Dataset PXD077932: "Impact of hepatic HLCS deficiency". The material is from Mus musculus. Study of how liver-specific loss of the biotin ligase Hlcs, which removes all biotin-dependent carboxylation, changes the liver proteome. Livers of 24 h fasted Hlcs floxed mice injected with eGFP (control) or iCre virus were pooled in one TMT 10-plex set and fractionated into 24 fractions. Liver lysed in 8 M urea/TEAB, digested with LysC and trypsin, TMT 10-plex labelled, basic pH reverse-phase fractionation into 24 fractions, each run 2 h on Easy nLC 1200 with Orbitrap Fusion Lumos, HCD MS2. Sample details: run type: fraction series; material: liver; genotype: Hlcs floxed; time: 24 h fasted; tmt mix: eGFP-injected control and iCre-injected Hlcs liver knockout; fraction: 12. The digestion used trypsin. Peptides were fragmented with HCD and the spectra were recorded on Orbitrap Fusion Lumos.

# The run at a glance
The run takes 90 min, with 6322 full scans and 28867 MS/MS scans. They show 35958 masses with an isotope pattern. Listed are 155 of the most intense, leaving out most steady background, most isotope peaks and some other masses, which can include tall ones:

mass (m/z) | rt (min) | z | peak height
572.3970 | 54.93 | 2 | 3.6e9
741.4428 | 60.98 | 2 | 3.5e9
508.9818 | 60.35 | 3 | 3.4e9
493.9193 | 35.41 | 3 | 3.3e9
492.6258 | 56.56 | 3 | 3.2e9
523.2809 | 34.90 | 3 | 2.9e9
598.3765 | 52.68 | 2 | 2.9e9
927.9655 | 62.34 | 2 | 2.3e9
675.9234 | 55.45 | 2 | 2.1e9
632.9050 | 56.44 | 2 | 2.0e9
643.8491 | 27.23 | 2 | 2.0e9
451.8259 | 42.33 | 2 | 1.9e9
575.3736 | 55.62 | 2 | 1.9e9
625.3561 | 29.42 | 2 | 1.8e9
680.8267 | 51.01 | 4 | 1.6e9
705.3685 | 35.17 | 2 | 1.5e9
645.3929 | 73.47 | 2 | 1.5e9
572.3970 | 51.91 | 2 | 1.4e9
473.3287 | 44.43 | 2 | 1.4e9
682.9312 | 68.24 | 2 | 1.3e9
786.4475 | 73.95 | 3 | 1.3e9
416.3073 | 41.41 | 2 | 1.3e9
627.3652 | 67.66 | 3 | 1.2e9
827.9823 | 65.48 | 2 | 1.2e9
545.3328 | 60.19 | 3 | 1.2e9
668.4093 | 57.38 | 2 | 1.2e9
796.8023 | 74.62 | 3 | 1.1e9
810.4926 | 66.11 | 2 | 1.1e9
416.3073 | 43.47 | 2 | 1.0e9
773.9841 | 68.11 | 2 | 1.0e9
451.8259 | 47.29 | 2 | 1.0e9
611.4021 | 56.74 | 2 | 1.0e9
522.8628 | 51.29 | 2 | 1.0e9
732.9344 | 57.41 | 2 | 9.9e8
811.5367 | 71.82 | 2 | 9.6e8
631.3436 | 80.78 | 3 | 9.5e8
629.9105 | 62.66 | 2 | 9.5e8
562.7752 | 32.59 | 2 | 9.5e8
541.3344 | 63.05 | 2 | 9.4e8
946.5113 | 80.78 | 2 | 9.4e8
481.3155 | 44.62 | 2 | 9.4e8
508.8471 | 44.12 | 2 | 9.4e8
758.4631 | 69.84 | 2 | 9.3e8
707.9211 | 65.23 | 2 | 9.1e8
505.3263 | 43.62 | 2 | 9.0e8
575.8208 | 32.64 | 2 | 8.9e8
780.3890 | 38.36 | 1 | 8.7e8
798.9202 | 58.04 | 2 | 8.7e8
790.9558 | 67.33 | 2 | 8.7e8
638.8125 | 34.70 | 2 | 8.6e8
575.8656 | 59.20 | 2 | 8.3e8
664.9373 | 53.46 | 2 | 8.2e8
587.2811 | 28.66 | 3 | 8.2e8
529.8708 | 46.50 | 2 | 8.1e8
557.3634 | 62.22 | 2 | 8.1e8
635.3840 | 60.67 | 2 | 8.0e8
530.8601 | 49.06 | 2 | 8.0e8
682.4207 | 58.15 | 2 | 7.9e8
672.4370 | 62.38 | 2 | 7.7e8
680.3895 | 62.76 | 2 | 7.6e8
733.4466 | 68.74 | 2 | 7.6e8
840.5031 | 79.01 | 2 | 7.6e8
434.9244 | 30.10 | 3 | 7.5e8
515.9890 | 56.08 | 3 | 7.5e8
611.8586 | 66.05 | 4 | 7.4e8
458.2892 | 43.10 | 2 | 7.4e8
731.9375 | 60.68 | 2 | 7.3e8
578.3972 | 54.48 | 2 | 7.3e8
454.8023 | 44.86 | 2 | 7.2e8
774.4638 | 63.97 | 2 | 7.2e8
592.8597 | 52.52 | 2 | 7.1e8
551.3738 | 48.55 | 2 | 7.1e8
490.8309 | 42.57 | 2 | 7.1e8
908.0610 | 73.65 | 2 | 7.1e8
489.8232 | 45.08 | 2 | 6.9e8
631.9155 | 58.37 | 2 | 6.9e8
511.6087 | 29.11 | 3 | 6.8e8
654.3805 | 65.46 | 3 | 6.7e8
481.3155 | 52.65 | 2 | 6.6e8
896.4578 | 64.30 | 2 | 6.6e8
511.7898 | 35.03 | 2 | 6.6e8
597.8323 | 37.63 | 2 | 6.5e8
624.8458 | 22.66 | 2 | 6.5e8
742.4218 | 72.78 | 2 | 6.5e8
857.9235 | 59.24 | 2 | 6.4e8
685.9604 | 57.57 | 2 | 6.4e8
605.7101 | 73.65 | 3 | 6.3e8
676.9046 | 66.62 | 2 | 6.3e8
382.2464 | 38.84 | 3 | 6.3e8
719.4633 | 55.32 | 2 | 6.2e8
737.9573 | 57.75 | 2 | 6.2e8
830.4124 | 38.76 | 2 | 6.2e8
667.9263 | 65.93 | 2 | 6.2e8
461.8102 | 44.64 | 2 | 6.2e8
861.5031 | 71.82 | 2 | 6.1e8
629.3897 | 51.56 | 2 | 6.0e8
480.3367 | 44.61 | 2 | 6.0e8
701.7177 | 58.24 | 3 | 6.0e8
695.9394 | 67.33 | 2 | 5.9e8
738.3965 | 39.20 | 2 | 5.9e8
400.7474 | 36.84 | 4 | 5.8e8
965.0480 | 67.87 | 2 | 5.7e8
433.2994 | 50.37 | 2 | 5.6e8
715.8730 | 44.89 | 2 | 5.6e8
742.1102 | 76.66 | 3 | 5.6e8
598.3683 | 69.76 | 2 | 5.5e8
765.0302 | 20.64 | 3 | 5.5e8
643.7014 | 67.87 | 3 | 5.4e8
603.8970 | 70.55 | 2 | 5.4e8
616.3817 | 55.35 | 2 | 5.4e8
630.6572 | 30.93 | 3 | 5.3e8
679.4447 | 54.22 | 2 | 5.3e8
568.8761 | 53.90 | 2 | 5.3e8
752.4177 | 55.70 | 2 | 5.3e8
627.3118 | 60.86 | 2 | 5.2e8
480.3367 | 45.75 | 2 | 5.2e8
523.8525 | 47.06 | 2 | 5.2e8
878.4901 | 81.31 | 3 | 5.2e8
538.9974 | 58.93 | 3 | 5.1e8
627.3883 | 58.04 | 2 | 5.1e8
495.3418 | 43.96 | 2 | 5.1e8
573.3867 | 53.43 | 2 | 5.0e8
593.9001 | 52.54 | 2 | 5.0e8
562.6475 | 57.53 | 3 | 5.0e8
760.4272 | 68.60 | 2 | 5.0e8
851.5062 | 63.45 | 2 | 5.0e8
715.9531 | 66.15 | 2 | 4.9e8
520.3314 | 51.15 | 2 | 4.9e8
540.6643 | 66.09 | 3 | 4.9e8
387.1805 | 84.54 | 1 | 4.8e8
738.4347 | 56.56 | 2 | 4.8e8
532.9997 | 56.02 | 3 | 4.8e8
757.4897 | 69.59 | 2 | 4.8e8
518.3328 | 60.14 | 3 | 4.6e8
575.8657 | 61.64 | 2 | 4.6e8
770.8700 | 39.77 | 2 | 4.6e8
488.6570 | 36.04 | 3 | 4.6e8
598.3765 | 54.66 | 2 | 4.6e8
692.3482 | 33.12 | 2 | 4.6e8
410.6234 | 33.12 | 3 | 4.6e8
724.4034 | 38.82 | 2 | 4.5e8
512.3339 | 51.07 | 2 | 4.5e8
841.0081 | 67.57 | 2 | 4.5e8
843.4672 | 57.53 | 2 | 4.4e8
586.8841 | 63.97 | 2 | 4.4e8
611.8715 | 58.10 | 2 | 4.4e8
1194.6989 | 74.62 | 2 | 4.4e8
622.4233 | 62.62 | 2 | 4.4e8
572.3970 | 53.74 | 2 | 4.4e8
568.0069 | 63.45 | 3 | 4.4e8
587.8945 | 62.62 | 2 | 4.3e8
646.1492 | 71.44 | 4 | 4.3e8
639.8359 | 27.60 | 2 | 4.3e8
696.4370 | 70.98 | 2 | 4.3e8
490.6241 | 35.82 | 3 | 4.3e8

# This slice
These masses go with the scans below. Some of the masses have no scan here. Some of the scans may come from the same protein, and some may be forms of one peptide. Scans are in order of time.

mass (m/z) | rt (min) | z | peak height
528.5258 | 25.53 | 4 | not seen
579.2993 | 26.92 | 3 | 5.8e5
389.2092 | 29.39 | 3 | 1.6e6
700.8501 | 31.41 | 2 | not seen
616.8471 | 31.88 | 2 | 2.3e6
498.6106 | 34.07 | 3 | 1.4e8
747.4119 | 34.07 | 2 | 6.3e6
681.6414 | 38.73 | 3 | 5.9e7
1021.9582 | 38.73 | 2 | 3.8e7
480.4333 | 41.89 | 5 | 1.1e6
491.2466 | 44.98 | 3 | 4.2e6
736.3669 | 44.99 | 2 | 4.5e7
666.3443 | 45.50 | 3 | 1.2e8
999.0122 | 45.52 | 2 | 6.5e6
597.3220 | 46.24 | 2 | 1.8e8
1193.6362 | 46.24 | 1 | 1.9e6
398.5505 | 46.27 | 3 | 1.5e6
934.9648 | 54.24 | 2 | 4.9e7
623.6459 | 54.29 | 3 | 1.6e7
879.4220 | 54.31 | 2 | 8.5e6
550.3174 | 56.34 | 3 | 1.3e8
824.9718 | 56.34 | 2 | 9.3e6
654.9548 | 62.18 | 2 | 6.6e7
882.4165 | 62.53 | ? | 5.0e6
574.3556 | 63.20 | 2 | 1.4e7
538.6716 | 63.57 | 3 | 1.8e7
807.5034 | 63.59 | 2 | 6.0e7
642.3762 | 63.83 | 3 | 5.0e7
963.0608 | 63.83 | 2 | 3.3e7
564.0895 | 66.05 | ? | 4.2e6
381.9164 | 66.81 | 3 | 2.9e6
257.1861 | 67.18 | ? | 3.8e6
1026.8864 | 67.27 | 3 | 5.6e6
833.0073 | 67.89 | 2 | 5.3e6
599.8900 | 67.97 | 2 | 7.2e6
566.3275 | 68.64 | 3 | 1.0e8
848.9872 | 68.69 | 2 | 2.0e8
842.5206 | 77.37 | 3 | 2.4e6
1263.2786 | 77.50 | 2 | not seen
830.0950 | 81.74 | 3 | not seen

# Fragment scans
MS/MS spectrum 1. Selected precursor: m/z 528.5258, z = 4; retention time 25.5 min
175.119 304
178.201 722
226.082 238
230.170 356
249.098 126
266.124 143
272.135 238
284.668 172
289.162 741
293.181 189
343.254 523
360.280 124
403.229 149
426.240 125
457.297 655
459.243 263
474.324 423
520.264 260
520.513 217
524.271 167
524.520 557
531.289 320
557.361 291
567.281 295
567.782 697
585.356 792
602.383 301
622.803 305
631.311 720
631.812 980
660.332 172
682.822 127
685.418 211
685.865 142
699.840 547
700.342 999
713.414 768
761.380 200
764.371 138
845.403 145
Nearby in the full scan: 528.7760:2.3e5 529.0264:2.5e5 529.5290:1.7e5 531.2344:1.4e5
Fragment matches: y10++ 13C = 631.812; b3 = 585.356; b4 = 713.414; y2 = 289.162; y10++ = 631.311; b2 = 457.297; y11++ = 699.840; b1 = 343.254; intact tag = 230.170; y4 = 531.289; y10-NH3++ = 622.803; y1 = 175.119; y9++ = 567.281; a3 = 557.361; y7++ = 459.243; y2-NH3 = 272.135; a4 = 685.418; y6 = 761.380; y5 = 660.332; precursor-NH3++++ = 524.271; int(QH) = 266.124
Call: [TMT6plex]-LNQQHQTDRTELENR 99%
Source protein: Microtubule-associated tumor suppressor 1 homolog (Mtus1, Q5HZI1)

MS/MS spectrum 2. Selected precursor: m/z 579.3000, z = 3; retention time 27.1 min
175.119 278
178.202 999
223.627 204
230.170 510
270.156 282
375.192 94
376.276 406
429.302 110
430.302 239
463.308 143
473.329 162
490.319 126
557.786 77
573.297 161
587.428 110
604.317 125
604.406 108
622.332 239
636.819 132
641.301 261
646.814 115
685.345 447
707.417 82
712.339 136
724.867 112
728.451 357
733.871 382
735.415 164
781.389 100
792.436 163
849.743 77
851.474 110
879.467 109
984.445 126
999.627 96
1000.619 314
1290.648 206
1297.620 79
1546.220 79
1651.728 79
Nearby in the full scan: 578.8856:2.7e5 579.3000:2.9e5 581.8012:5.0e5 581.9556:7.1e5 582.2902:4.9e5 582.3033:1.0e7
Fragment matches: y13++ = 685.345; y14++ = 733.871; b2 = 270.156; y1 = 175.119; y5-NH3 = 641.301; b6 = 622.332; b13 = 1290.648; y3++ = 223.627; b7 = 735.415; b8 = 792.436; precursor-H2O+++ = 573.297; y6-NH3 = 712.339; y12++ = 636.819; y9-NH3 = 984.445; b6-H2O = 604.317; y14-H2O++ = 724.867; a9 = 851.474; b9 = 879.467; b15++ = 781.389; a7 = 707.417; y10++ = 557.786
Call: [Acetyl]-ARPPASLGSQAPDRDR 99%
Source protein: Protein C3orf33 homolog (Q8BN57)

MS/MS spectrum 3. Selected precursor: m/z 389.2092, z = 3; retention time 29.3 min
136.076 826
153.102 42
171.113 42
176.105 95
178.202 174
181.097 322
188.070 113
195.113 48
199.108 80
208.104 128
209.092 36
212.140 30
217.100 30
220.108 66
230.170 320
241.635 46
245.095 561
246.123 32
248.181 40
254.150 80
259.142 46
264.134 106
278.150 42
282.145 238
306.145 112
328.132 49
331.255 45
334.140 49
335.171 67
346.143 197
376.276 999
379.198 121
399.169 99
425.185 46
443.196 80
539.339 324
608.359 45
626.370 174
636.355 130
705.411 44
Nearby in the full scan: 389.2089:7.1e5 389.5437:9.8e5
Fragment matches: y1 = 376.276; immonium Y = 136.076; b2 = 245.095; y2 = 539.339; b2-CH4SO = 181.097; intact tag = 230.170; b3-CH4SO = 282.145; b3 = 346.143; y3 = 626.370; b4-CH4SO = 379.198; b4 = 443.196; int(PT) = 199.108; b3-H2O = 328.132; int(PP) = 195.113; b4-H2O = 425.185; y3-H2O = 608.359; y4-H2O = 705.411; int(PT-CO) = 171.113; a2 = 217.100
Call: M[Oxidation]PTPPSYK[TMT6plex] 95%
Source protein: Transketolase (Tkt, P40142)

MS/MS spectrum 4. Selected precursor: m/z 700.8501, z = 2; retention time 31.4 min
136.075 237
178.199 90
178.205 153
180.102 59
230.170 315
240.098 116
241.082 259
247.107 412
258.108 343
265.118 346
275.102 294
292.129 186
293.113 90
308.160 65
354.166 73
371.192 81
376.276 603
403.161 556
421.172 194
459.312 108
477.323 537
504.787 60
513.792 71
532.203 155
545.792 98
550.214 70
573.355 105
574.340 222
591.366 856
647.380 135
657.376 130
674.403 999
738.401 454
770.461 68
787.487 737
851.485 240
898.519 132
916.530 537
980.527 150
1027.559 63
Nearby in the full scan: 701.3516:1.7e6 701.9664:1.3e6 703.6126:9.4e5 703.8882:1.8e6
Fragment matches: y4-CH4SO = 674.403; y3 = 591.366; y5-CH4SO = 787.487; y1 = 376.276; b3-H2O = 403.161; y2 = 477.323; y6-CH4SO = 916.530; y4 = 738.401; a2 = 265.118; int(QE) = 258.108; intact tag = 230.170; b2-H2O = 275.102; y5 = 851.485; immonium Y = 136.075; y3-NH3 = 574.340; b3 = 421.172; int(YQ) = 292.129; b4-H2O = 532.203; y6 = 980.527; int(QE-H2O) = 240.098; y2-H2O = 459.312; y3-H2O = 573.355; y7-H2O++ = 545.792; b2 = 293.113; int(QEL) = 371.192; b4 = 550.214
Call: EYQELM[Oxidation]NTK[TMT6plex] 99%
Source protein: Keratin, type II cytoskeletal 5 (Krt5, Q922U2) (or a close relative), a common contaminant

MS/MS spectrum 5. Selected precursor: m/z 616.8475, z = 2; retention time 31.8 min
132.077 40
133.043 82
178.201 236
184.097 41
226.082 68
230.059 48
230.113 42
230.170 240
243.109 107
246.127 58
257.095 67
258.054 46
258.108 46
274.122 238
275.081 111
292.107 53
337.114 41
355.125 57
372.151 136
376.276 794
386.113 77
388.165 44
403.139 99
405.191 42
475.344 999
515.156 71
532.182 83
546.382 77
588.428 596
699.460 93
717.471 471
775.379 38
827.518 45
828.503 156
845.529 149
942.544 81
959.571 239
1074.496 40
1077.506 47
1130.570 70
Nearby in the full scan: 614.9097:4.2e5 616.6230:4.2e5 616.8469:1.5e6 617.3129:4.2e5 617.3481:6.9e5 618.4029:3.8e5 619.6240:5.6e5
Fragment matches: y2 = 475.344; y1 = 376.276; y3 = 588.428; y4 = 717.471; intact tag = 230.170; y6 = 959.571; b2 = 274.122; y5-NH3 = 828.503; y5 = 845.529; int(NQE) = 372.151; int(C[Carbamidomethyl]N) = 275.081; int(NQ) = 243.109; int(C[Carbamidomethyl]NQ) = 403.139; y4-H2O = 699.460; int(C[Carbamidomethyl]NQE) = 532.182; immonium C(cam) = 133.043; y6-NH3 = 942.544; a2 = 246.127; int(QE) = 258.108; y5-H2O = 827.518; b3 = 388.165; int(QE-CO) = 230.113
Call: IC[Carbamidomethyl]NQEIVK[TMT6plex] 99%
Source protein: Vesicle transport protein SEC20 (Bnip1, Q6QD59)

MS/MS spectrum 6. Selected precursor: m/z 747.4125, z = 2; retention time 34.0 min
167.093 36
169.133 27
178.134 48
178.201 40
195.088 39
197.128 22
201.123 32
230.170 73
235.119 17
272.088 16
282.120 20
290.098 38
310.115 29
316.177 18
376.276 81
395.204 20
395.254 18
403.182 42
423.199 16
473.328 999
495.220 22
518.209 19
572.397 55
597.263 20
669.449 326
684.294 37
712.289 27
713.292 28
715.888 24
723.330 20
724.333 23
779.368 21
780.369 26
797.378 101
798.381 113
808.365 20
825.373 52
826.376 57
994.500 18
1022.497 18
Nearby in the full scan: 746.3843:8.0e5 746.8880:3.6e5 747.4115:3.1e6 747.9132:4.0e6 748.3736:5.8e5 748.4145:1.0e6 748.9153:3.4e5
Fragment matches: y2 = 473.328; y4 = 669.449; a8 = 797.378; y1 = 376.276; intact tag = 230.170; y3 = 572.397; b8 = 825.373; b4 = 403.182; int(GH) = 195.088; int(SSD) = 290.098; int(GH-CO) = 167.093; b2 = 201.123; int(DGH) = 310.115; int(PV-CO) = 169.133; int(PV) = 197.128; int(HP) = 235.119; int(SSD-H2O) = 272.088; int(LDGH) = 423.199
Call: ISSDLDGHPVPK[TMT6plex] 99%
Source protein: Transketolase (Tkt, P40142)

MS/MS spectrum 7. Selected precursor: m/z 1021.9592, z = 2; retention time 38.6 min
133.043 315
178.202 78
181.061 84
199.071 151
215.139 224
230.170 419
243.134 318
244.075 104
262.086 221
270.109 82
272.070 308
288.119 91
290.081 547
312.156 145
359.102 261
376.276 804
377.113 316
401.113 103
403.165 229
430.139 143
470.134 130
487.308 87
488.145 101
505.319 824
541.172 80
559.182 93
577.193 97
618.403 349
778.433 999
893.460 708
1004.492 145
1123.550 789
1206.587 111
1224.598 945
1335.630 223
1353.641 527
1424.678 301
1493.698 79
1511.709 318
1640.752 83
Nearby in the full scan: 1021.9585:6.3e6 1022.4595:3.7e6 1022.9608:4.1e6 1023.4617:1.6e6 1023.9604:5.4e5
Fragment matches: y4 = 778.433; y8 = 1224.598; y2 = 505.319; y1 = 376.276; y7 = 1123.550; y5 = 893.460; int(EC[Carbamidomethyl]) = 290.081; y9 = 1353.641; intact tag = 230.170; y3 = 618.403; y11 = 1511.709; b2 = 243.134; int(C[Carbamidomethyl]ES) = 377.113; immonium C(cam) = 133.043; int(EC[Carbamidomethyl]-H2O) = 272.070; y10 = 1424.678; int(C[Carbamidomethyl]ES-H2O) = 359.102; b3 = 403.165; a2 = 215.139; y9-H2O = 1335.630; int(EC[Carbamidomethyl]-CO) = 262.086; y6-H2O = 1004.492; y8-H2O = 1206.587; int(ESA) = 288.119; y2-H2O = 487.308; y12 = 1640.752; int(ESA-H2O) = 270.109; y11-H2O = 1493.698
Call: IEC[Carbamidomethyl]ESAETTEDC[Carbamidomethyl]IEK[TMT6plex] 99%
Source protein: Serotransferrin (Tf, Q921I1)

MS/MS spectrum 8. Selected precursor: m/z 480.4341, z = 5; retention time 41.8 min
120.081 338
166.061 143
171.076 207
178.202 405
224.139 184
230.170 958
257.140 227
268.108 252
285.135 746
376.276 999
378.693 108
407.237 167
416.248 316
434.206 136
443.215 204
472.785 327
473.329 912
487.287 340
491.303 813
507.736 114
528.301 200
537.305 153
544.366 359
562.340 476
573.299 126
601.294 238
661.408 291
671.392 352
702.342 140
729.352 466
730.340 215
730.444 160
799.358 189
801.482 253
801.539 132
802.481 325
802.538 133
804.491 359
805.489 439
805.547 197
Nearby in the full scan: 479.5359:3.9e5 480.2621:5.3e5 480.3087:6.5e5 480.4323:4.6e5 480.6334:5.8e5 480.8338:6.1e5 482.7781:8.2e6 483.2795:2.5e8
Fragment matches: y1 = 376.276; intact tag = 230.170; y2 = 491.303; b2 = 285.135; y3 = 562.340; immonium F = 120.081; y4 = 661.408; a2 = 257.140; b7++ = 443.215; b7-H2O++ = 434.206; b8++ = 507.736; b6++ = 378.693
Call: FHTVRDEEC[Carbamidomethyl]SELSM[Oxidation]VADK[TMT6plex] 90%
Source protein: Major urinary protein 11 (Mup11, P04938) (or a close relative)

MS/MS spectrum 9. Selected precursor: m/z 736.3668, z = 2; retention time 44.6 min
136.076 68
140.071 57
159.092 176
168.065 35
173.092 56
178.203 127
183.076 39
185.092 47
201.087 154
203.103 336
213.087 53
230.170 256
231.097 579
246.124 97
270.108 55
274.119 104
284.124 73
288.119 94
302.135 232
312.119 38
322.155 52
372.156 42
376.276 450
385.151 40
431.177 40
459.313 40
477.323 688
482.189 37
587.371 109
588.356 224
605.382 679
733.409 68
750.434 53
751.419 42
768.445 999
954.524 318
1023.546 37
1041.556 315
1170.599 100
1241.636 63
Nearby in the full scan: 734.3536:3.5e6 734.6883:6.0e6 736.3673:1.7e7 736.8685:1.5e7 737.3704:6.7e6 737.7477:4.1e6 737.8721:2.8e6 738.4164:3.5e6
Fragment matches: y4 = 768.445; y2 = 477.323; y3 = 605.382; b2 = 231.097; y1 = 376.276; a2 = 203.103; y5 = 954.524; y6 = 1041.556; intact tag = 230.170; b3 = 302.135; y3-NH3 = 588.356; immonium W = 159.092; int(EA) = 201.087; y3-H2O = 587.371; int(SW) = 274.119; y7 = 1170.599; int(SW-CO) = 246.124; int(AES) = 288.119; b3-H2O = 284.124; immonium Y = 136.076; y8 = 1241.636; int(EA-CO) = 173.092; int(AES-H2O) = 270.108; y4-H2O = 750.434; b2-H2O = 213.087; y4-NH3 = 751.419; b4 = 431.177; y2-H2O = 459.313; int(EA-H2O) = 183.076; y6-H2O = 1023.546
Call: TEAESWYQTK[TMT6plex] 99%
Source protein: Keratin, type II cytoskeletal 5 (Krt5, Q922U2) (or a close relative), a common contaminant

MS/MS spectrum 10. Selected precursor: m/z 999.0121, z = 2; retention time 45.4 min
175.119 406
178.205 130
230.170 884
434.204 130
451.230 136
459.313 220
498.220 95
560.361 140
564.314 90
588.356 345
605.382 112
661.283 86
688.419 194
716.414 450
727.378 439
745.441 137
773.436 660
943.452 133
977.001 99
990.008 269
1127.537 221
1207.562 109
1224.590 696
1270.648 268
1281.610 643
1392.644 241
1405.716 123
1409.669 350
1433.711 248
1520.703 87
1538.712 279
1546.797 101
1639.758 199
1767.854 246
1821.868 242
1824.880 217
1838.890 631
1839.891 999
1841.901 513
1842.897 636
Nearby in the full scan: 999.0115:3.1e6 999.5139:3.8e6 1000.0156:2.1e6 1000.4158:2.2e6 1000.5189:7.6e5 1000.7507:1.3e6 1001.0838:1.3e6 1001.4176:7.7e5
Fragment matches: intact tag = 230.170; y10 = 1224.590; b5 = 773.436; y11 = 1281.610; b4 = 716.414; y5 = 727.378; y1 = 175.119; y12 = 1409.669; b3 = 588.356; y13 = 1538.712; precursor-H2O++ = 990.008; b10 = 1270.648; b11 = 1433.711; y12-NH3 = 1392.644; y9 = 1127.537; b2 = 459.313; y14 = 1639.758; a4 = 688.419; a3 = 560.361; a5 = 745.441; y3 = 451.230; y7 = 943.452; y3-NH3 = 434.204; a11 = 1405.716; y10-NH3 = 1207.562; b12 = 1546.797; int(PPSSE) = 498.220; y4 = 564.314; y13-H2O = 1520.703; int(PPSSEY) = 661.283
Call: K[TMT6plex]TEQGPPSSEYIFER 98%
Source protein: Ornithine aminotransferase, mitochondrial (Oat, P29758)

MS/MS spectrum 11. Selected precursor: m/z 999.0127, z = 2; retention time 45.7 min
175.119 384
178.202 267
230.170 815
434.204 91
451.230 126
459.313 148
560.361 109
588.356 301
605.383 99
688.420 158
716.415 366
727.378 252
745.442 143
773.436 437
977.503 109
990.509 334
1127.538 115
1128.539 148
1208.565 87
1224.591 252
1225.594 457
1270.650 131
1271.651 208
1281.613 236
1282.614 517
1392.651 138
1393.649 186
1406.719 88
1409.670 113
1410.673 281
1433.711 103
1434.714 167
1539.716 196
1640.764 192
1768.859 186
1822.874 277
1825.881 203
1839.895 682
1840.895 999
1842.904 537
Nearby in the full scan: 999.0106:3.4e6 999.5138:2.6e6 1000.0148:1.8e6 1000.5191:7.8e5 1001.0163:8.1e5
Same precursor as scan 10 and at about the same time. The peaks in common include that scan's b11, y1, y3, y5, y9, y10, y11 and y12.
Fragment matches: intact tag = 230.170; b5 = 773.436; y1 = 175.119; b4 = 716.415; precursor-NH3++ = 990.509; b3 = 588.356; y10 = 1224.591; y5 = 727.378; y11 = 1281.613; y12-NH3 13C = 1393.649; b11 13C = 1434.714; a4 = 688.420; b2 = 459.313; y9 13C = 1128.539; a5 = 745.442; y12-NH3 = 1392.651; b10 = 1270.650; y3 = 451.230; y9 = 1127.538; y12 = 1409.670; a3 = 560.361; b11 = 1433.711; y3-NH3 = 434.204
Call: K[TMT6plex]TEQGPPSSEYIFER 95%
Source protein: Ornithine aminotransferase, mitochondrial (Oat, P29758)

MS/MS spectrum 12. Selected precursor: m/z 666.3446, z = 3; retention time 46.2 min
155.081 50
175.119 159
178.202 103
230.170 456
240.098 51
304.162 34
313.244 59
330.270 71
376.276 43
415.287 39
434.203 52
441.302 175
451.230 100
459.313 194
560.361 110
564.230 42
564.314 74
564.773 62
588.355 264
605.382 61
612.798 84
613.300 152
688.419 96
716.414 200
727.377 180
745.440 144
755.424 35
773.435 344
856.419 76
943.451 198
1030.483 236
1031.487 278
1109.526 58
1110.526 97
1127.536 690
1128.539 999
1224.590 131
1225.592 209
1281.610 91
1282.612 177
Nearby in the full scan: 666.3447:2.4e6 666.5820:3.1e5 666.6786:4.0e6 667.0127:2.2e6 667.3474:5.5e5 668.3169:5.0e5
Same neutral mass as scan 11, at another charge and at about the same time. Shared peaks include that scan's b4, b5, y1, y3, y5, y9, y10 and y11.
Fragment matches: y9 = 1127.536; intact tag = 230.170; b5 = 773.435; y8 13C = 1031.487; b3 = 588.355; y8 = 1030.483; b4 = 716.414; y7 = 943.451; b2 = 459.313; y5 = 727.377; b2-H2O = 441.302; y1 = 175.119; a5 = 745.440; y10 = 1224.590; a3 = 560.361; y3 = 451.230; a4 = 688.419; y11 = 1281.610; y10++ = 612.798; y6 = 856.419; y4 = 564.314; a1 = 330.270; y9-H2O = 1109.526; y3-NH3 = 434.203; int(GP) = 155.081; int(PSSEY) = 564.230; b5-H2O = 755.424; y2 = 304.162
Call: K[TMT6plex]TEQGPPSSEYIFER 65%; alternatively [TMT6plex]-KTEQGPPSSEYIFER 35%
Too few site-determining ions to place the modification firmly.
Source protein: Ornithine aminotransferase, mitochondrial (Oat, P29758)

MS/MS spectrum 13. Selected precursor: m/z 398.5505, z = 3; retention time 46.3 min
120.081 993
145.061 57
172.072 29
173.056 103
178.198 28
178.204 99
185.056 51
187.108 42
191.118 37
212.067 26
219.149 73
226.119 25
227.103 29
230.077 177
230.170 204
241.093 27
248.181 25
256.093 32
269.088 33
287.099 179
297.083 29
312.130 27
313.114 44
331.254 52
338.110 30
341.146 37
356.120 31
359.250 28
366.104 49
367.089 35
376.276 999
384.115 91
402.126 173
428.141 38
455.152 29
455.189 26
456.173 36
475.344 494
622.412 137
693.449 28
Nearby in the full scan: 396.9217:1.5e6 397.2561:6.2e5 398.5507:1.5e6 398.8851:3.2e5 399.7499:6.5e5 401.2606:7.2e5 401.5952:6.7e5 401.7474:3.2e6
Fragment matches: y1 = 376.276; immonium F = 120.081; y2 = 475.344; intact tag = 230.170; b4 = 287.099; b3 = 230.077; b5 = 402.126; y3 = 622.412; b2 = 173.056; b5-H2O = 384.115; a2 = 145.061; b4-H2O = 269.088; int(GGG) = 172.072; y4 = 693.449; y1-NH3 = 359.250; b3-H2O = 212.067
Call: DGGGDVAFVK[TMT6plex] 99%
Source protein: Serotransferrin (Tf, Q921I1)

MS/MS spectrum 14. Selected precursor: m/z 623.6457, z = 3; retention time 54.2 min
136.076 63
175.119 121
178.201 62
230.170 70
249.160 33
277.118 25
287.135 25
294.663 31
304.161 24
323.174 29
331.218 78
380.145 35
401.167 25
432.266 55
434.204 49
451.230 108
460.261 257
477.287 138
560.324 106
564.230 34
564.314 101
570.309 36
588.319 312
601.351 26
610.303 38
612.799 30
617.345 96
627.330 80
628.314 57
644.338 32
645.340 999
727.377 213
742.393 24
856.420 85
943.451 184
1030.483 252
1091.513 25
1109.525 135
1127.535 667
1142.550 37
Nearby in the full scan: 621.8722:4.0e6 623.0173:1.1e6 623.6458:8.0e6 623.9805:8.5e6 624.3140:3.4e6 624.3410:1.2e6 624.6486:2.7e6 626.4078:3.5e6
Compared with scan 10, the neutral mass is about 128.09 Da lighter. Shared peaks include scan 10's y1, y3, y4, y5, y7 and y9. Shifted by that mass: that scan's b2 to 331.218 (b1 here), b3 to 460.261 (b2 here), b4 to 588.319 (b3 here), b5 to 645.340 (b4 here), b10 to 1142.550 (b9 here).
Fragment matches: b4 = 645.340; y9 = 1127.535; b3 = 588.319; b2 = 460.261; y8 = 1030.483; y5 = 727.377; y7 = 943.451; y9-H2O = 1109.525; y1 = 175.119; y3 = 451.230; a3 = 560.324; y4 = 564.314; a4 = 617.345; y6 = 856.420; b4-H2O = 627.330; b1 = 331.218; intact tag = 230.170; immonium Y = 136.076; b4-NH3 = 628.314; a2 = 432.266; y3-NH3 = 434.204; b9 = 1142.550; b3-H2O = 570.309; int(SEY) = 380.145; int(PSSEY) = 564.230; y10++ = 612.799; int(PSSE) = 401.167; int(FE) = 277.118; y2-NH3 = 287.135; y2 = 304.161; b5 = 742.393
Call: [TMT6plex]-TEQGPPSSEYIFER 99%
Source protein: Ornithine aminotransferase, mitochondrial (Oat, P29758)

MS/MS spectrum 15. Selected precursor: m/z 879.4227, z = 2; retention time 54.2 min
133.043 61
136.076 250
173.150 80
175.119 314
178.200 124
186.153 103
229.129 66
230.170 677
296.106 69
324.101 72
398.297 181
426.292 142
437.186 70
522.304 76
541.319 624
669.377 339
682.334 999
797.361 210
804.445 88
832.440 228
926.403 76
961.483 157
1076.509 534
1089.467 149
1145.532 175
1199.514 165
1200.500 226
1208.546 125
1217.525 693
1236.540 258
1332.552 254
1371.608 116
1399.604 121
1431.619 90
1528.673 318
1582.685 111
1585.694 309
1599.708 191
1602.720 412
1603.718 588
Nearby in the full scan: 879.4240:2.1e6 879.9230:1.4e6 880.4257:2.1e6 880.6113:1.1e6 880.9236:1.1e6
Fragment matches: y5 = 682.334; y9 = 1217.525; intact tag = 230.170; b3 = 541.319; b7 = 1076.509; b4 = 669.377; y1 = 175.119; b8 = 1236.540; y10 = 1332.552; immonium Y = 136.076; b5 = 832.440; y9-NH3 = 1200.500; y6 = 797.361; a2 = 398.297; y9-H2O = 1199.514; b6 = 961.483; y8 = 1089.467; b2 = 426.292; a8 = 1208.546; b9 = 1399.604; a9 = 1371.608; y11 = 1431.619; a5 = 804.445; y7 = 926.403; y4 = 522.304; int(C[Carbamidomethyl]Y) = 324.101; int(C[Carbamidomethyl]YL) = 437.186; int(C[Carbamidomethyl]Y-CO) = 296.106; y2-NH3 = 229.129; immonium C(cam) = 133.043
Call: [TMT6plex]-PVDQYEDC[Carbamidomethyl]YLAR 99%
Source protein: Serotransferrin (Tf, Q921I1)

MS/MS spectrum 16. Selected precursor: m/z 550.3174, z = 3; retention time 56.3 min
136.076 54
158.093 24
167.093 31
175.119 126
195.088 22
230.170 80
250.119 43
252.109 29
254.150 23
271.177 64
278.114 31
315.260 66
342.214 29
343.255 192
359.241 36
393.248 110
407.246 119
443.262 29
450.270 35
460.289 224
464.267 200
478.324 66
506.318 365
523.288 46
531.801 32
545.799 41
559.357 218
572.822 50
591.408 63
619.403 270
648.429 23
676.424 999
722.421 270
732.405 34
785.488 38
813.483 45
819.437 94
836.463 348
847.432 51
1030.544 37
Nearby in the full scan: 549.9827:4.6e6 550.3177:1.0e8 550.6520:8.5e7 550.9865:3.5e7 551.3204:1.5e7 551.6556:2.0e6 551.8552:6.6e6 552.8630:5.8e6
Fragment matches: b4 = 676.424; b2 = 506.318; y7 = 836.463; y6 = 722.421; b3 = 619.403; y4 = 460.289; y5 = 559.357; b6++ = 464.267; b1 = 343.255; y1 = 175.119; b5++ = 407.246; y7-NH3 = 819.437; intact tag = 230.170; a2 = 478.324; a1 = 315.260; y2-NH3 = 271.177; a3 = 591.408; immonium Y = 136.076; b5 = 813.483; int(NY-CO) = 250.119; b7++ = 545.799; a5 = 785.488; y9 = 1030.544; y3 = 359.241; int(GH-CO) = 167.093; int(NY) = 278.114; int(HN) = 252.109; y4-NH3 = 443.262; y3-NH3 = 342.214; y1-NH3 = 158.093; a4 = 648.429; int(GH) = 195.088
Call: [TMT6plex]-LYLGHNYVTAIR 99%
Source protein: Serotransferrin (Tf, Q921I1)

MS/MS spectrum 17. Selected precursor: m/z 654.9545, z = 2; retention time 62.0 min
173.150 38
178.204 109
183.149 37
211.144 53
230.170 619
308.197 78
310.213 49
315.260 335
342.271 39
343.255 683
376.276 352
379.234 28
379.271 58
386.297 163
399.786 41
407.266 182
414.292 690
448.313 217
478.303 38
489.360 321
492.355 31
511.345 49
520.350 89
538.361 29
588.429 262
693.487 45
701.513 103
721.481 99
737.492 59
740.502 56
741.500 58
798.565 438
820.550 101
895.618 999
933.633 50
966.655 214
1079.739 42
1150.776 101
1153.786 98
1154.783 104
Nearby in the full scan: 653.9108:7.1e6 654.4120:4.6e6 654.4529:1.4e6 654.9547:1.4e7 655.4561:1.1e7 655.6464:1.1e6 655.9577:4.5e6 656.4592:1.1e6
Fragment matches: y6 = 895.618; b2 = 414.292; b1 = 343.255; intact tag = 230.170; y5 = 798.565; y1 = 376.276; a1 = 315.260; y2 = 489.360; y3 = 588.429; y6++ = 448.313; y7 = 966.655; int(PPLV) = 407.266; a2 = 386.297; y4 = 701.513; b6 = 820.550; b5 = 721.481; int(PPLVI) = 520.350; int(PPL) = 308.197; int(PL) = 211.144; b7 = 933.633; b3 = 511.345; int(PLV) = 310.213; a5 = 693.487; y5++ = 399.786; int(PL-CO) = 183.149; int(APPL) = 379.234
Call: [TMT6plex]-LAPPLVIK[TMT6plex] 99%
Source protein: Ornithine aminotransferase, mitochondrial (Oat, P29758)

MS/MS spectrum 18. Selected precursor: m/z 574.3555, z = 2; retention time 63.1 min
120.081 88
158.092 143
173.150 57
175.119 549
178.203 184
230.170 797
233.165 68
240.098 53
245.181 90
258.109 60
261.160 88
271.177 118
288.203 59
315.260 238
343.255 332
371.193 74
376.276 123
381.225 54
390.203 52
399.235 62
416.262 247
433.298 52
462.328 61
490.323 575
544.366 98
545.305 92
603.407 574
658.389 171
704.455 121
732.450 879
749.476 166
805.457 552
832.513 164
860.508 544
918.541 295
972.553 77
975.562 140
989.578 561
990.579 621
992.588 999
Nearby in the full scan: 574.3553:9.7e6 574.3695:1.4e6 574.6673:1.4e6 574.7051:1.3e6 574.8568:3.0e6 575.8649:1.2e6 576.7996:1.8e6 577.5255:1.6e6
Fragment matches: b4 = 732.450; intact tag = 230.170; b2 = 490.323; b3 = 603.407; y6 = 805.457; y1 = 175.119; b5 = 860.508; b1 = 343.255; y3 = 416.262; a1 = 315.260; y5 = 658.389; a5 = 832.513; y1-NH3 = 158.092; a4 = 704.455; y2-NH3 = 271.177; y4 = 545.305; int(FL) = 261.160; immonium F = 120.081; int(LEQ) = 371.193; int(FL-CO) = 233.165; y3-NH3 = 399.235; a2 = 462.328; int(EQ) = 258.109; y2 = 288.203; int(EQ-H2O) = 240.098; int(FLE) = 390.203
Call: [TMT6plex]-LFLEQIR 99%
Source protein: a variant or close relative of Major urinary protein 11 (Mup11, P04938)

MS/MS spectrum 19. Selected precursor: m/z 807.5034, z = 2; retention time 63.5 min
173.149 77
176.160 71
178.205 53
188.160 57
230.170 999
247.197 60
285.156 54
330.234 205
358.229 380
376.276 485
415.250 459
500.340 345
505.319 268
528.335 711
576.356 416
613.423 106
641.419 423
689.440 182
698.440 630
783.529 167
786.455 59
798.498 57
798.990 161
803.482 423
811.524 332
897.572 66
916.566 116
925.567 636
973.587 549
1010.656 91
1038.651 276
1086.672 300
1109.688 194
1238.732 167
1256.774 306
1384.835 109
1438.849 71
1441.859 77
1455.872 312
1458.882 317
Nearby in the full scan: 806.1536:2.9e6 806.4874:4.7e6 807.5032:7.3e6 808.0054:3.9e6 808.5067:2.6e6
Fragment matches: intact tag = 230.170; b3 = 528.335; b7 = 925.567; b5 = 698.440; y7 = 973.587; y1 = 376.276; b2 = 415.250; y5 = 803.482; b4 = 641.419; y3 = 576.356; b1 = 358.229; a3 = 500.340; b6 = 811.524; y10 = 1256.774; y8 = 1086.672; b8 = 1038.651; y2 = 505.319; a1 = 330.234; b9 = 1109.688; y4 = 689.440; b10 = 1238.732; a6 = 783.529; precursor-NH3++ = 798.990; y6 = 916.566; a4 = 613.423; a8 = 1010.656; a7 = 897.572; y5-NH3 = 786.455; precursor-H2O++ = 798.498; int(GIN) = 285.156
Call: [TMT6plex]-QGLLGINIAEK[TMT6plex] 99%
Source protein: Long-chain specific acyl-CoA dehydrogenase, mitochondrial (Acadl, P51174)

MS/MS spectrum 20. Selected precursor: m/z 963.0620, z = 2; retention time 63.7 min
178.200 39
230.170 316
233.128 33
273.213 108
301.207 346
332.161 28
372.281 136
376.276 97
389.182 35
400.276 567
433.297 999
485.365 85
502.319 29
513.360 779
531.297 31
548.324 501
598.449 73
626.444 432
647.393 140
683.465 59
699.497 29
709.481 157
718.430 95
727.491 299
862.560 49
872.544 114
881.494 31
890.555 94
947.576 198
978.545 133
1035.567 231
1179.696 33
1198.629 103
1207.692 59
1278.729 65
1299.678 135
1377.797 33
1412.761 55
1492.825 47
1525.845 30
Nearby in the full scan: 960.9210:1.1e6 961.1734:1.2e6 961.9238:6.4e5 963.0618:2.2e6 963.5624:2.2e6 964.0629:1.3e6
Fragment matches: y2 = 433.297; b3 = 513.360; b2 = 400.276; y3 = 548.324; b4 = 626.444; b1 = 301.207; intact tag = 230.170; b5 = 727.491; y8 = 1035.567; b7 = 947.576; b5-H2O = 709.481; y4 = 647.393; a2 = 372.281; y10 = 1299.678; y7 = 978.545; b6-H2O = 872.544; a1 = 273.213; y9 = 1198.629; y1 = 376.276; y5 = 718.430; b6 = 890.555; a3 = 485.365; a4 = 598.449; b10 = 1278.729; b9 = 1207.692; y11 = 1412.761; a6 = 862.560; b12 = 1492.825; int(GPYA) = 389.182; b11 = 1377.797; a9 = 1179.696; y6 = 881.494; y3-NH3 = 531.297; y12 = 1525.845; a5 = 699.497; int(PYA) = 332.161
Call: [TMT6plex]-AVLITYGPYAVN[Deamidated]GK[TMT6plex] 99%
Source protein: Methyltransferase-like 26 (Mettl26, Q9DCS2)

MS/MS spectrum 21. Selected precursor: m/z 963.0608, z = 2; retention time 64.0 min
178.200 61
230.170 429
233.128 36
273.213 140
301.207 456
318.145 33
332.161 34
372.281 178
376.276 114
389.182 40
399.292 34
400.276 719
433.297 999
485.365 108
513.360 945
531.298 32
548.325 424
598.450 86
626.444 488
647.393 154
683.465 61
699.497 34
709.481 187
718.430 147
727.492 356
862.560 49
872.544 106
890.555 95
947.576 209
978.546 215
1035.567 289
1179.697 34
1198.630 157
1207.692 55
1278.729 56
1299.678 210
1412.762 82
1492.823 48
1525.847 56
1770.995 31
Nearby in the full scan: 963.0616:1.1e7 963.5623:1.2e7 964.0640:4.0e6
Same precursor as scan 20 and at about the same time. Recurring here: scan 20's y4, y5, y7, y8, y9, y10, y11 and y12.
Fragment matches: y2 = 433.297; b3 = 513.360; b2 = 400.276; b4 = 626.444; b1 = 301.207; intact tag = 230.170; y3 = 548.325; b5 = 727.492; y8 = 1035.567; y7 = 978.546; y10 = 1299.678; b7 = 947.576; b5-H2O = 709.481; a2 = 372.281; y9 = 1198.630; y4 = 647.393; y5 = 718.430; a1 = 273.213; y1 = 376.276; a3 = 485.365; b6-H2O = 872.544; b6 = 890.555; a4 = 598.450; y11 = 1412.762; b10 = 1278.729; y12 = 1525.847; b9 = 1207.692; a6 = 862.560; b12 = 1492.823; int(GPYA) = 389.182; int(PYA) = 332.161; a5 = 699.497; a9 = 1179.697; int(YGP) = 318.145; y3-NH3 = 531.298
Call: [TMT6plex]-AVLITYGPYAVN[Deamidated]GK[TMT6plex] 99%
Source protein: Methyltransferase-like 26 (Mettl26, Q9DCS2)

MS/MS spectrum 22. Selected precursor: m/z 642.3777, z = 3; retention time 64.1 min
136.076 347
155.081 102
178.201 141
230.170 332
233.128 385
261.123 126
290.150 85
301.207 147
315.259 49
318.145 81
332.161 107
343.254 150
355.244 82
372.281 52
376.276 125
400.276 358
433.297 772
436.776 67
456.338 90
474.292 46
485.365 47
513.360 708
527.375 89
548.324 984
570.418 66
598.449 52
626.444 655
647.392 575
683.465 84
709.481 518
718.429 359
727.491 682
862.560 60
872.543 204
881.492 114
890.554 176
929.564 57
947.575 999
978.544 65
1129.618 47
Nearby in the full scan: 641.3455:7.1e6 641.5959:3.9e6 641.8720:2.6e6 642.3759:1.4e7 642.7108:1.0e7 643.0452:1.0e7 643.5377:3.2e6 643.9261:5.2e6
Same neutral mass as scan 20, at another charge and at about the same time. Shared peaks include scan 20's b7, y1, y2, y3, y4, y5, y6 and y7.
Fragment matches: b7 = 947.575; y3 = 548.324; y2 = 433.297; b3 = 513.360; b5 = 727.491; b4 = 626.444; y4 = 647.392; b5-H2O = 709.481; int(PY-CO) = 233.128; y5 = 718.429; b2 = 400.276; immonium Y = 136.076; intact tag = 230.170; b6-H2O = 872.543; b6 = 890.554; b1 = 301.207; int(PY) = 261.123; y1 = 376.276; y6 = 881.492; int(PYA) = 332.161; int(GP) = 155.081; int(YGP) = 318.145; y7 = 978.544; a6 = 862.560; b7-H2O = 929.564; a4 = 598.449; a2 = 372.281; a3 = 485.365
Call: [TMT6plex]-AVLITYGPYAVN[Deamidated]GK[TMT6plex] 99%
Source protein: Methyltransferase-like 26 (Mettl26, Q9DCS2)

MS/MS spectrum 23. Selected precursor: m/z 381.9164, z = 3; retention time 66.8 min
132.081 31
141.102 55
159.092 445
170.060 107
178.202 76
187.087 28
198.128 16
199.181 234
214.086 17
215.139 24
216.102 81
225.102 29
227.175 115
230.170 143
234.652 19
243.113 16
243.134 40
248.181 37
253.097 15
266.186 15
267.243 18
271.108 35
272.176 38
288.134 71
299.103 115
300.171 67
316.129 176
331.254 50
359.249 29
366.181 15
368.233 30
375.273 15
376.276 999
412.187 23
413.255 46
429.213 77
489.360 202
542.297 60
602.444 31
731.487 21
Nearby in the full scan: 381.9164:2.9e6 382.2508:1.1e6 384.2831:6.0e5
Fragment matches: y1 = 376.276; immonium W = 159.092; a2 = 199.181; y2 = 489.360; int(WE) = 316.129; intact tag = 230.170; b2 = 227.175; int(IWE) = 429.213; int(WE-CO) = 288.134; int(IW) = 300.171; b4 = 542.297; b3 = 413.255; int(EL) = 243.134; int(IW-CO) = 272.176; y3 = 602.444; y1-NH3 = 359.249; int(EL-CO) = 215.139; y4 = 731.487
Call: IIWELIK[TMT6plex] 50%; alternatively LIWEILK[TMT6plex] 50%
The sequence fits with Ile and with Leu.
Source protein: Serotransferrin (Tf, Q921I1) (or a close relative)

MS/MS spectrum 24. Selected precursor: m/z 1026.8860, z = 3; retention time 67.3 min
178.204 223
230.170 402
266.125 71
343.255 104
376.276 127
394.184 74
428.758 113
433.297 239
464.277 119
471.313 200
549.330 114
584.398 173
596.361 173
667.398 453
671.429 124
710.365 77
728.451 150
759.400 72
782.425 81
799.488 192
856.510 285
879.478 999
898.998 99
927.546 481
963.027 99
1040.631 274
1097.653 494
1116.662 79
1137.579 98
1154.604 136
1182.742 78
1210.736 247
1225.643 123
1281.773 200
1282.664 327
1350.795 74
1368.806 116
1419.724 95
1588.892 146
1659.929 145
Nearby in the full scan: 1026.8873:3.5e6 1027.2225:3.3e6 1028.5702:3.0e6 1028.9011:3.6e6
Fragment matches: y6 = 879.478; b11 = 1097.653; b9 = 927.546; y4 = 667.398; intact tag = 230.170; y10 = 1282.664; b8 = 856.510; b10 = 1040.631; b12 = 1210.736; y2 = 433.297; b3 = 471.313; b13 = 1281.773; b7 = 799.488; b4 = 584.398; y3 = 596.361; b6 = 728.451; b16 = 1588.892; b17 = 1659.929; y8 = 1154.604; y1 = 376.276; b5 = 671.429; y9 = 1225.643; b14 = 1368.806; b1 = 343.255; b18++ = 898.998; b20++ = 963.027; y8-NH3 = 1137.579; y11 = 1419.724; y5 = 782.425; a12 = 1182.742; y11++ = 710.365; b14-H2O = 1350.795; int(HGAQ) = 394.184; int(GAH) = 266.125
Call: [TMT6plex]-LGALSGAGALGLASYGAHGAQFPDAYGK[TMT6plex] 99%
Source protein: Transmembrane protein 256 (Tmem256, Q5F285)

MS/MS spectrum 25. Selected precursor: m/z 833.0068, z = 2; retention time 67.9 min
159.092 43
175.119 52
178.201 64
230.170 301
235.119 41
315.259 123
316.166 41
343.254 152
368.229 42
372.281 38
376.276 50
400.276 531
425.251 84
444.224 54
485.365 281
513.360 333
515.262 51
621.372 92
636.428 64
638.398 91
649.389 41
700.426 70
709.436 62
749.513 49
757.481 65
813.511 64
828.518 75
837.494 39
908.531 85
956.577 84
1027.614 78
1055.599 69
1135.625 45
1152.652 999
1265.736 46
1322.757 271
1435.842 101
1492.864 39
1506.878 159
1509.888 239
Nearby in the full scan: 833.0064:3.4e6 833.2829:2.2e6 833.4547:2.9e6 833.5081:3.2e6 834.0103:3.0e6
Fragment matches: y11 = 1152.652; b2 = 400.276; b3 = 513.360; intact tag = 230.170; a3 = 485.365; y13 = 1322.757; b1 = 343.254; a1 = 315.259; y6-NH3 = 621.372; y6 = 638.398; y9 = 908.531; y4-NH3 = 425.251; b7 = 956.577; b8 = 1027.614; b6 = 828.518; y10 = 1055.599; b5 = 757.481; y7 = 709.436; int(PFAQ) = 444.224; y1 = 175.119; int(PFAQA) = 515.262; y12 = 1265.736; y11-NH3 = 1135.625; y3-NH3 = 368.229; int(PFA) = 316.166; y8 = 837.494; a2 = 372.281
Call: [TMT6plex]-LGIPFAQAPVGPLR 99%
Source protein: Carboxylesterase 3B (Ces3b, Q8VCU1)

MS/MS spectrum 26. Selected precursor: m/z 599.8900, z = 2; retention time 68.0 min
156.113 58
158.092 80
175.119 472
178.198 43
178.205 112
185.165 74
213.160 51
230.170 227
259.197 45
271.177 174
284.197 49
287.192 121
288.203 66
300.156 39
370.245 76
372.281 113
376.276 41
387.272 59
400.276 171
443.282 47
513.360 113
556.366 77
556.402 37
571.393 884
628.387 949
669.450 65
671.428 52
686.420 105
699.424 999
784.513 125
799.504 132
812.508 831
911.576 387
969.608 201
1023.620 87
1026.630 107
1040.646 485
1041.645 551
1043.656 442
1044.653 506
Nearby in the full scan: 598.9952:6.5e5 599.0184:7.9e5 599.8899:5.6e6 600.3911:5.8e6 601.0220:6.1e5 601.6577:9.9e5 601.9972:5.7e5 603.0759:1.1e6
Fragment matches: b5 = 699.424; b4 = 628.387; y5 = 571.393; b6 = 812.508; y1 = 175.119; b7 = 911.576; intact tag = 230.170; y2-NH3 = 271.177; b2 = 400.276; y7 = 799.504; a6 = 784.513; b1 = 287.192; a2 = 372.281; b3 = 513.360; y6 = 686.420; y1-NH3 = 158.092; y3-NH3 = 370.245; int(IV-CO) = 185.165; y2 = 288.203; y3 = 387.272; a5 = 671.428; int(IV) = 213.160; int(AIV) = 284.197; a1 = 259.197; int(LN[Deamidated]A) = 300.156
Call: [TMT6plex]-GLLN[Deamidated]AIVIR 99%
Source protein: Ornithine aminotransferase, mitochondrial (Oat, P29758)

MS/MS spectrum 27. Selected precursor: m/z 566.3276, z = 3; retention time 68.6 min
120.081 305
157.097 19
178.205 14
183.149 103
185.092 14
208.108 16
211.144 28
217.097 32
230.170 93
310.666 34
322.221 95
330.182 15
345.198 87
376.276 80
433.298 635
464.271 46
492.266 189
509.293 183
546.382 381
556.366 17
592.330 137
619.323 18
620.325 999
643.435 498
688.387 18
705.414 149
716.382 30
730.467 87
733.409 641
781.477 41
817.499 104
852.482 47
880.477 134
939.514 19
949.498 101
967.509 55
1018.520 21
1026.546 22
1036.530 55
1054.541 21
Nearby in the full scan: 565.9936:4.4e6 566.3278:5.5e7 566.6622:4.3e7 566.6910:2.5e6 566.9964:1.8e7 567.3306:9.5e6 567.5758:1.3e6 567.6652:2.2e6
Fragment matches: b3 = 620.325; b4 = 733.409; y2 = 433.298; y4 = 643.435; y3 = 546.382; immonium F = 120.081; b2 = 492.266; a4 = 705.414; a3 = 592.330; b5 = 880.477; y6 = 817.499; int(PL-CO) = 183.149; b6-H2O = 949.498; y4++ = 322.221; intact tag = 230.170; y5 = 730.467; b1 = 345.198; y1 = 376.276; b6 = 967.509; b7-H2O = 1036.530; a5 = 852.482; a2 = 464.271; b4-NH3 = 716.382; int(PL) = 211.144; a7 = 1026.546; b7 = 1054.541; a6 = 939.514; int(SP-CO) = 157.097; int(SP) = 185.092
Call: [TMT6plex]-DFQLFSSPLGK[TMT6plex] 99%
Source protein: Serotransferrin (Tf, Q921I1)

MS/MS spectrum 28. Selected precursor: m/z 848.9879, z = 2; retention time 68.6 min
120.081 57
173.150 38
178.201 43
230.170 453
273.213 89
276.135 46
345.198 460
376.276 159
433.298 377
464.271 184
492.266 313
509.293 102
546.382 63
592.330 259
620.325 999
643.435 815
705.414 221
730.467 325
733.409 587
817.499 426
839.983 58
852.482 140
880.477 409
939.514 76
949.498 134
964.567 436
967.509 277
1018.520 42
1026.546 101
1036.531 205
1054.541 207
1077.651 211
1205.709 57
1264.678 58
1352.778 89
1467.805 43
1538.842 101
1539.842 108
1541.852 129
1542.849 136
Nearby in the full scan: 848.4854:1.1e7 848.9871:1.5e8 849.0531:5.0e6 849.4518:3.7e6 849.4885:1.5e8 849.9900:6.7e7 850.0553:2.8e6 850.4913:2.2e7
Same neutral mass as scan 27, in a different charge state and at about the same time. Recurring here: that scan's b6, b7, y1, y2, y3, y4, y5 and y6.
Fragment matches: b3 = 620.325; y4 = 643.435; b4 = 733.409; b1 = 345.198; intact tag = 230.170; y7 = 964.567; y6 = 817.499; b5 = 880.477; y2 = 433.298; y5 = 730.467; b2 = 492.266; b6 = 967.509; a3 = 592.330; a4 = 705.414; y8 = 1077.651; b7 = 1054.541; b7-H2O = 1036.531; a2 = 464.271; y1 = 376.276; a5 = 852.482; b6-H2O = 949.498; a7 = 1026.546; y10 = 1352.778; a6 = 939.514; y3 = 546.382; b9 = 1264.678; precursor-H2O++ = 839.983; y9 = 1205.709; immonium F = 120.081; int(FQ) = 276.135
Call: [TMT6plex]-DFQLFSSPLGK[TMT6plex] 99%
Source protein: Serotransferrin (Tf, Q921I1)

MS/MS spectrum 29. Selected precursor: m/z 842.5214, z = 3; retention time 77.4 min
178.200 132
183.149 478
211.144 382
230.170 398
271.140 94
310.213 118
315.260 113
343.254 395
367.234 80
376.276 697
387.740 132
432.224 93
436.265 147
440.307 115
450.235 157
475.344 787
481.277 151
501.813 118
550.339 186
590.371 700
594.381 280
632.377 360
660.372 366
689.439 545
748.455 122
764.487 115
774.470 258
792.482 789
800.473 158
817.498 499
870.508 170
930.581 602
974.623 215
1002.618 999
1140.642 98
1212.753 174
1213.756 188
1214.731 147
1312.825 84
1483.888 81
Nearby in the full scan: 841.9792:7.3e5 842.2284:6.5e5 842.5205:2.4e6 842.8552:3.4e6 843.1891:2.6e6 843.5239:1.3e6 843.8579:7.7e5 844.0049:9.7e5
Fragment matches: b8 = 1002.618; b6 = 792.482; y2 = 475.344; y3 = 590.371; y1 = 376.276; y6 = 930.581; y4 = 689.439; y5 = 817.498; int(PL-CO) = 183.149; intact tag = 230.170; b1 = 343.254; int(PL) = 211.144; b4 = 594.381; b6-H2O = 774.470; a8 = 974.623; b10 13C = 1213.756; b10 = 1212.753; y5-NH3 = 800.473; int(PPGPT) = 450.235; int(PIVGN) = 481.277; y9 = 1214.731; int(PIV) = 310.213; a6 = 764.487; b2 = 440.307; a1 = 315.260; int(VGN) = 271.140; int(PIVG) = 367.234
Call: [TMT6plex]-LPPGPTPLPIVGNILQVDVK[TMT6plex] 99%
Source protein: Cytochrome P450 2C70 (Cyp2c70, Q91W64)

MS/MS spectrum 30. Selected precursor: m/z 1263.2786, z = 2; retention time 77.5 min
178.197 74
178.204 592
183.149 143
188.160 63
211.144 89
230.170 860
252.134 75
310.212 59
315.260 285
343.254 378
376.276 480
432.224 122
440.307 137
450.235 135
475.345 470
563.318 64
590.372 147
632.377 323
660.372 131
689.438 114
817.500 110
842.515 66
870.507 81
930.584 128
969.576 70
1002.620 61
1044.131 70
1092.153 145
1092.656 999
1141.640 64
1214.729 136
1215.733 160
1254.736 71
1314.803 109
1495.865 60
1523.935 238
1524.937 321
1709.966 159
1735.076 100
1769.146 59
Same neutral mass as scan 29, in a different charge state and at about the same time. The peaks in common include scan 29's b8, y1, y2, y3, y4, y5, y6 and y9.
Fragment matches: intact tag = 230.170; y1 = 376.276; y2 = 475.345; b1 = 343.254; y12 13C = 1524.937; a1 = 315.260; y12 = 1523.935; y9 13C = 1215.733; y3 = 590.372; y19++ = 1092.153; b2 = 440.307; y9 = 1214.729; int(PPGPT) = 450.235; y6 = 930.584; y4 = 689.438; y5 = 817.500; int(PPG) = 252.134; int(PGPTPL) = 563.318; b8 = 1002.620; int(PIV) = 310.212
Call: [TMT6plex]-LPPGPTPLPIVGNILQVDVK[TMT6plex] 99%
Source protein: Cytochrome P450 2C70 (Cyp2c70, Q91W64)

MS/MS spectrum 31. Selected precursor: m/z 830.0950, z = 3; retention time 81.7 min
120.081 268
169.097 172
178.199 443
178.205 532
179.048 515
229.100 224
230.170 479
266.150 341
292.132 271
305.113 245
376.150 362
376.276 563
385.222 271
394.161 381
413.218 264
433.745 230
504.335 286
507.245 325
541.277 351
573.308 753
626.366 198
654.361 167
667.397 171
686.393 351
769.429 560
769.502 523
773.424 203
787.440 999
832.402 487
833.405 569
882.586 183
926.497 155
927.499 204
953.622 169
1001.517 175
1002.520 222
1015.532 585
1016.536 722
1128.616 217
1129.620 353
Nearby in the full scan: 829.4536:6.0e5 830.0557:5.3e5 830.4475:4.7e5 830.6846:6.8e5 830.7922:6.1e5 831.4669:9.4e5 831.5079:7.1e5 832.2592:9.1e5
Fragment matches: b5 = 769.502; intact tag = 230.170; immonium F = 120.081; b6 = 882.586; b7 = 953.622
Call: [TMT6plex]-LLIAELAISAC[Carbamidomethyl]EFM[Oxidation]FEETR 60%; alternatively something unlisted 40%
Source protein: Long-chain specific acyl-CoA dehydrogenase, mitochondrial (Acadl, P51174), if the peptide is right

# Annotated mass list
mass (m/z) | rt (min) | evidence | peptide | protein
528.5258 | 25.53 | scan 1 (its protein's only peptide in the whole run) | [TMT6plex]-LNQQHQTDRTELENR | Mtus1 (rests on one peptide)
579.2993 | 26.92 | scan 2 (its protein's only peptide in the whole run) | [Acetyl]-ARPPASLGSQAPDRDR | Protein C3orf33 homolog (Q8BN57) (rests on one peptide)
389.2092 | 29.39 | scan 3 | M[Oxidation]PTPPSYK[TMT6plex] | Tkt
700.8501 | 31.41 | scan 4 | EYQELM[Oxidation]NTK[TMT6plex] | Krt5 (or a close relative), a contaminant
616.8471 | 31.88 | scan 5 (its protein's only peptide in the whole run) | IC[Carbamidomethyl]NQEIVK[TMT6plex] | Bnip1 (rests on one peptide)
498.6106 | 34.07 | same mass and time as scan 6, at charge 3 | ISSDLDGHPVPK[TMT6plex] | Tkt
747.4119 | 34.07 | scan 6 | ISSDLDGHPVPK[TMT6plex] | Tkt
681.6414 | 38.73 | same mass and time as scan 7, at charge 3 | IEC[Carbamidomethyl]ESAETTEDC[Carbamidomethyl]IEK[TMT6plex] | Tf
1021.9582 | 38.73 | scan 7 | IEC[Carbamidomethyl]ESAETTEDC[Carbamidomethyl]IEK[TMT6plex] | Tf
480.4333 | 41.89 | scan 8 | FHTVRDEEC[Carbamidomethyl]SELSM[Oxidation]VADK[TMT6plex] | Mup11 (or a close relative)
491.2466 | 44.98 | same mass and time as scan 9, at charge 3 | TEAESWYQTK[TMT6plex] | Krt5 (or a close relative), a contaminant
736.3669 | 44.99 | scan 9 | TEAESWYQTK[TMT6plex] | Krt5 (or a close relative), a contaminant
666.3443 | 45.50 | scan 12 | K[TMT6plex]TEQGPPSSEYIFER (site uncertain) | Oat
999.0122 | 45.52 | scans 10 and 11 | K[TMT6plex]TEQGPPSSEYIFER | Oat
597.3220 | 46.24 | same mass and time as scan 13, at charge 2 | DGGGDVAFVK[TMT6plex] | Tf
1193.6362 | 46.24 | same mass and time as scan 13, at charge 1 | DGGGDVAFVK[TMT6plex] | Tf
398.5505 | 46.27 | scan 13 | DGGGDVAFVK[TMT6plex] | Tf
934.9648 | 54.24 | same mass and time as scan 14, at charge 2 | [TMT6plex]-TEQGPPSSEYIFER | Oat
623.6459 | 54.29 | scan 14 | [TMT6plex]-TEQGPPSSEYIFER | Oat
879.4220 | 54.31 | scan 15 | [TMT6plex]-PVDQYEDC[Carbamidomethyl]YLAR | Tf
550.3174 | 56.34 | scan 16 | [TMT6plex]-LYLGHNYVTAIR | Tf
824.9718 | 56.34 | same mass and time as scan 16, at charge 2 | [TMT6plex]-LYLGHNYVTAIR | Tf
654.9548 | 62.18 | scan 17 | [TMT6plex]-LAPPLVIK[TMT6plex] | Oat
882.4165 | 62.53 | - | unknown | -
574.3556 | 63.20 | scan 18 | [TMT6plex]-LFLEQIR | a variant or close relative of Mup11
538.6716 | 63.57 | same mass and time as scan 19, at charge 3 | [TMT6plex]-QGLLGINIAEK[TMT6plex] | Acadl
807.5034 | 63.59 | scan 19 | [TMT6plex]-QGLLGINIAEK[TMT6plex] | Acadl
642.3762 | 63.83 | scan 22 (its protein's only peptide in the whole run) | [TMT6plex]-AVLITYGPYAVN[Deamidated]GK[TMT6plex] | Mettl26 (rests on one peptide)
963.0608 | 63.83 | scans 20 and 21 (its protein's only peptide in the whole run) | [TMT6plex]-AVLITYGPYAVN[Deamidated]GK[TMT6plex] | Mettl26 (rests on one peptide)
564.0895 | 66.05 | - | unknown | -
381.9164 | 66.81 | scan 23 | IIWELIK[TMT6plex] (I or L uncertain) | Tf (or a close relative)
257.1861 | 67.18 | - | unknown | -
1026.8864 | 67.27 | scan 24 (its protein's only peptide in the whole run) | [TMT6plex]-LGALSGAGALGLASYGAHGAQFPDAYGK[TMT6plex] | Tmem256 (rests on one peptide)
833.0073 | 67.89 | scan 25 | [TMT6plex]-LGIPFAQAPVGPLR | Ces3b
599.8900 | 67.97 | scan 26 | [TMT6plex]-GLLN[Deamidated]AIVIR | Oat
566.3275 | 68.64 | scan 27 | [TMT6plex]-DFQLFSSPLGK[TMT6plex] | Tf
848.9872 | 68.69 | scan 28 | [TMT6plex]-DFQLFSSPLGK[TMT6plex] | Tf
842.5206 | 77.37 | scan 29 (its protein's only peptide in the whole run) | [TMT6plex]-LPPGPTPLPIVGNILQVDVK[TMT6plex] | Cyp2c70 (rests on one peptide)
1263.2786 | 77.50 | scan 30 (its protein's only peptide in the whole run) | [TMT6plex]-LPPGPTPLPIVGNILQVDVK[TMT6plex] | Cyp2c70 (rests on one peptide)
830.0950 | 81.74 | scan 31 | [TMT6plex]-LLIAELAISAC[Carbamidomethyl]EFM[Oxidation]FEETR (uncertain) | Acadl, if the peptide is right

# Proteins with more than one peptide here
- Scans 3 and 6: 2 peptides of Transketolase (Tkt, P40142). These scans cover residues 103-114 and 303-310 of its 623 residues.
- Scans 4 and 9: 2 peptides of Keratin, type II cytoskeletal 5 (Krt5, Q922U2), a common contaminant. These scans cover residues 349-358 and 446-454 of its 580 residues.
- Scans 7, 13, 15, 16, 23, 27 and 28: 6 peptides of Serotransferrin (Tf, Q921I1). These scans cover residues 216-225, 253-264, 281-287, 300-310, 332-343 and 384-398 of its 697 residues. 1 of the peptides could also come from a close relative.
- Scans 8 and 18: 2 peptides of Major urinary protein 11 (Mup11, P04938) or of its close relatives.
- Scans 10, 11, 12, 14, 17 and 26: 4 peptides of Ornithine aminotransferase, mitochondrial (Oat, P29758). These scans cover residues 32-46, 375-383 and 414-421 of its 439 residues.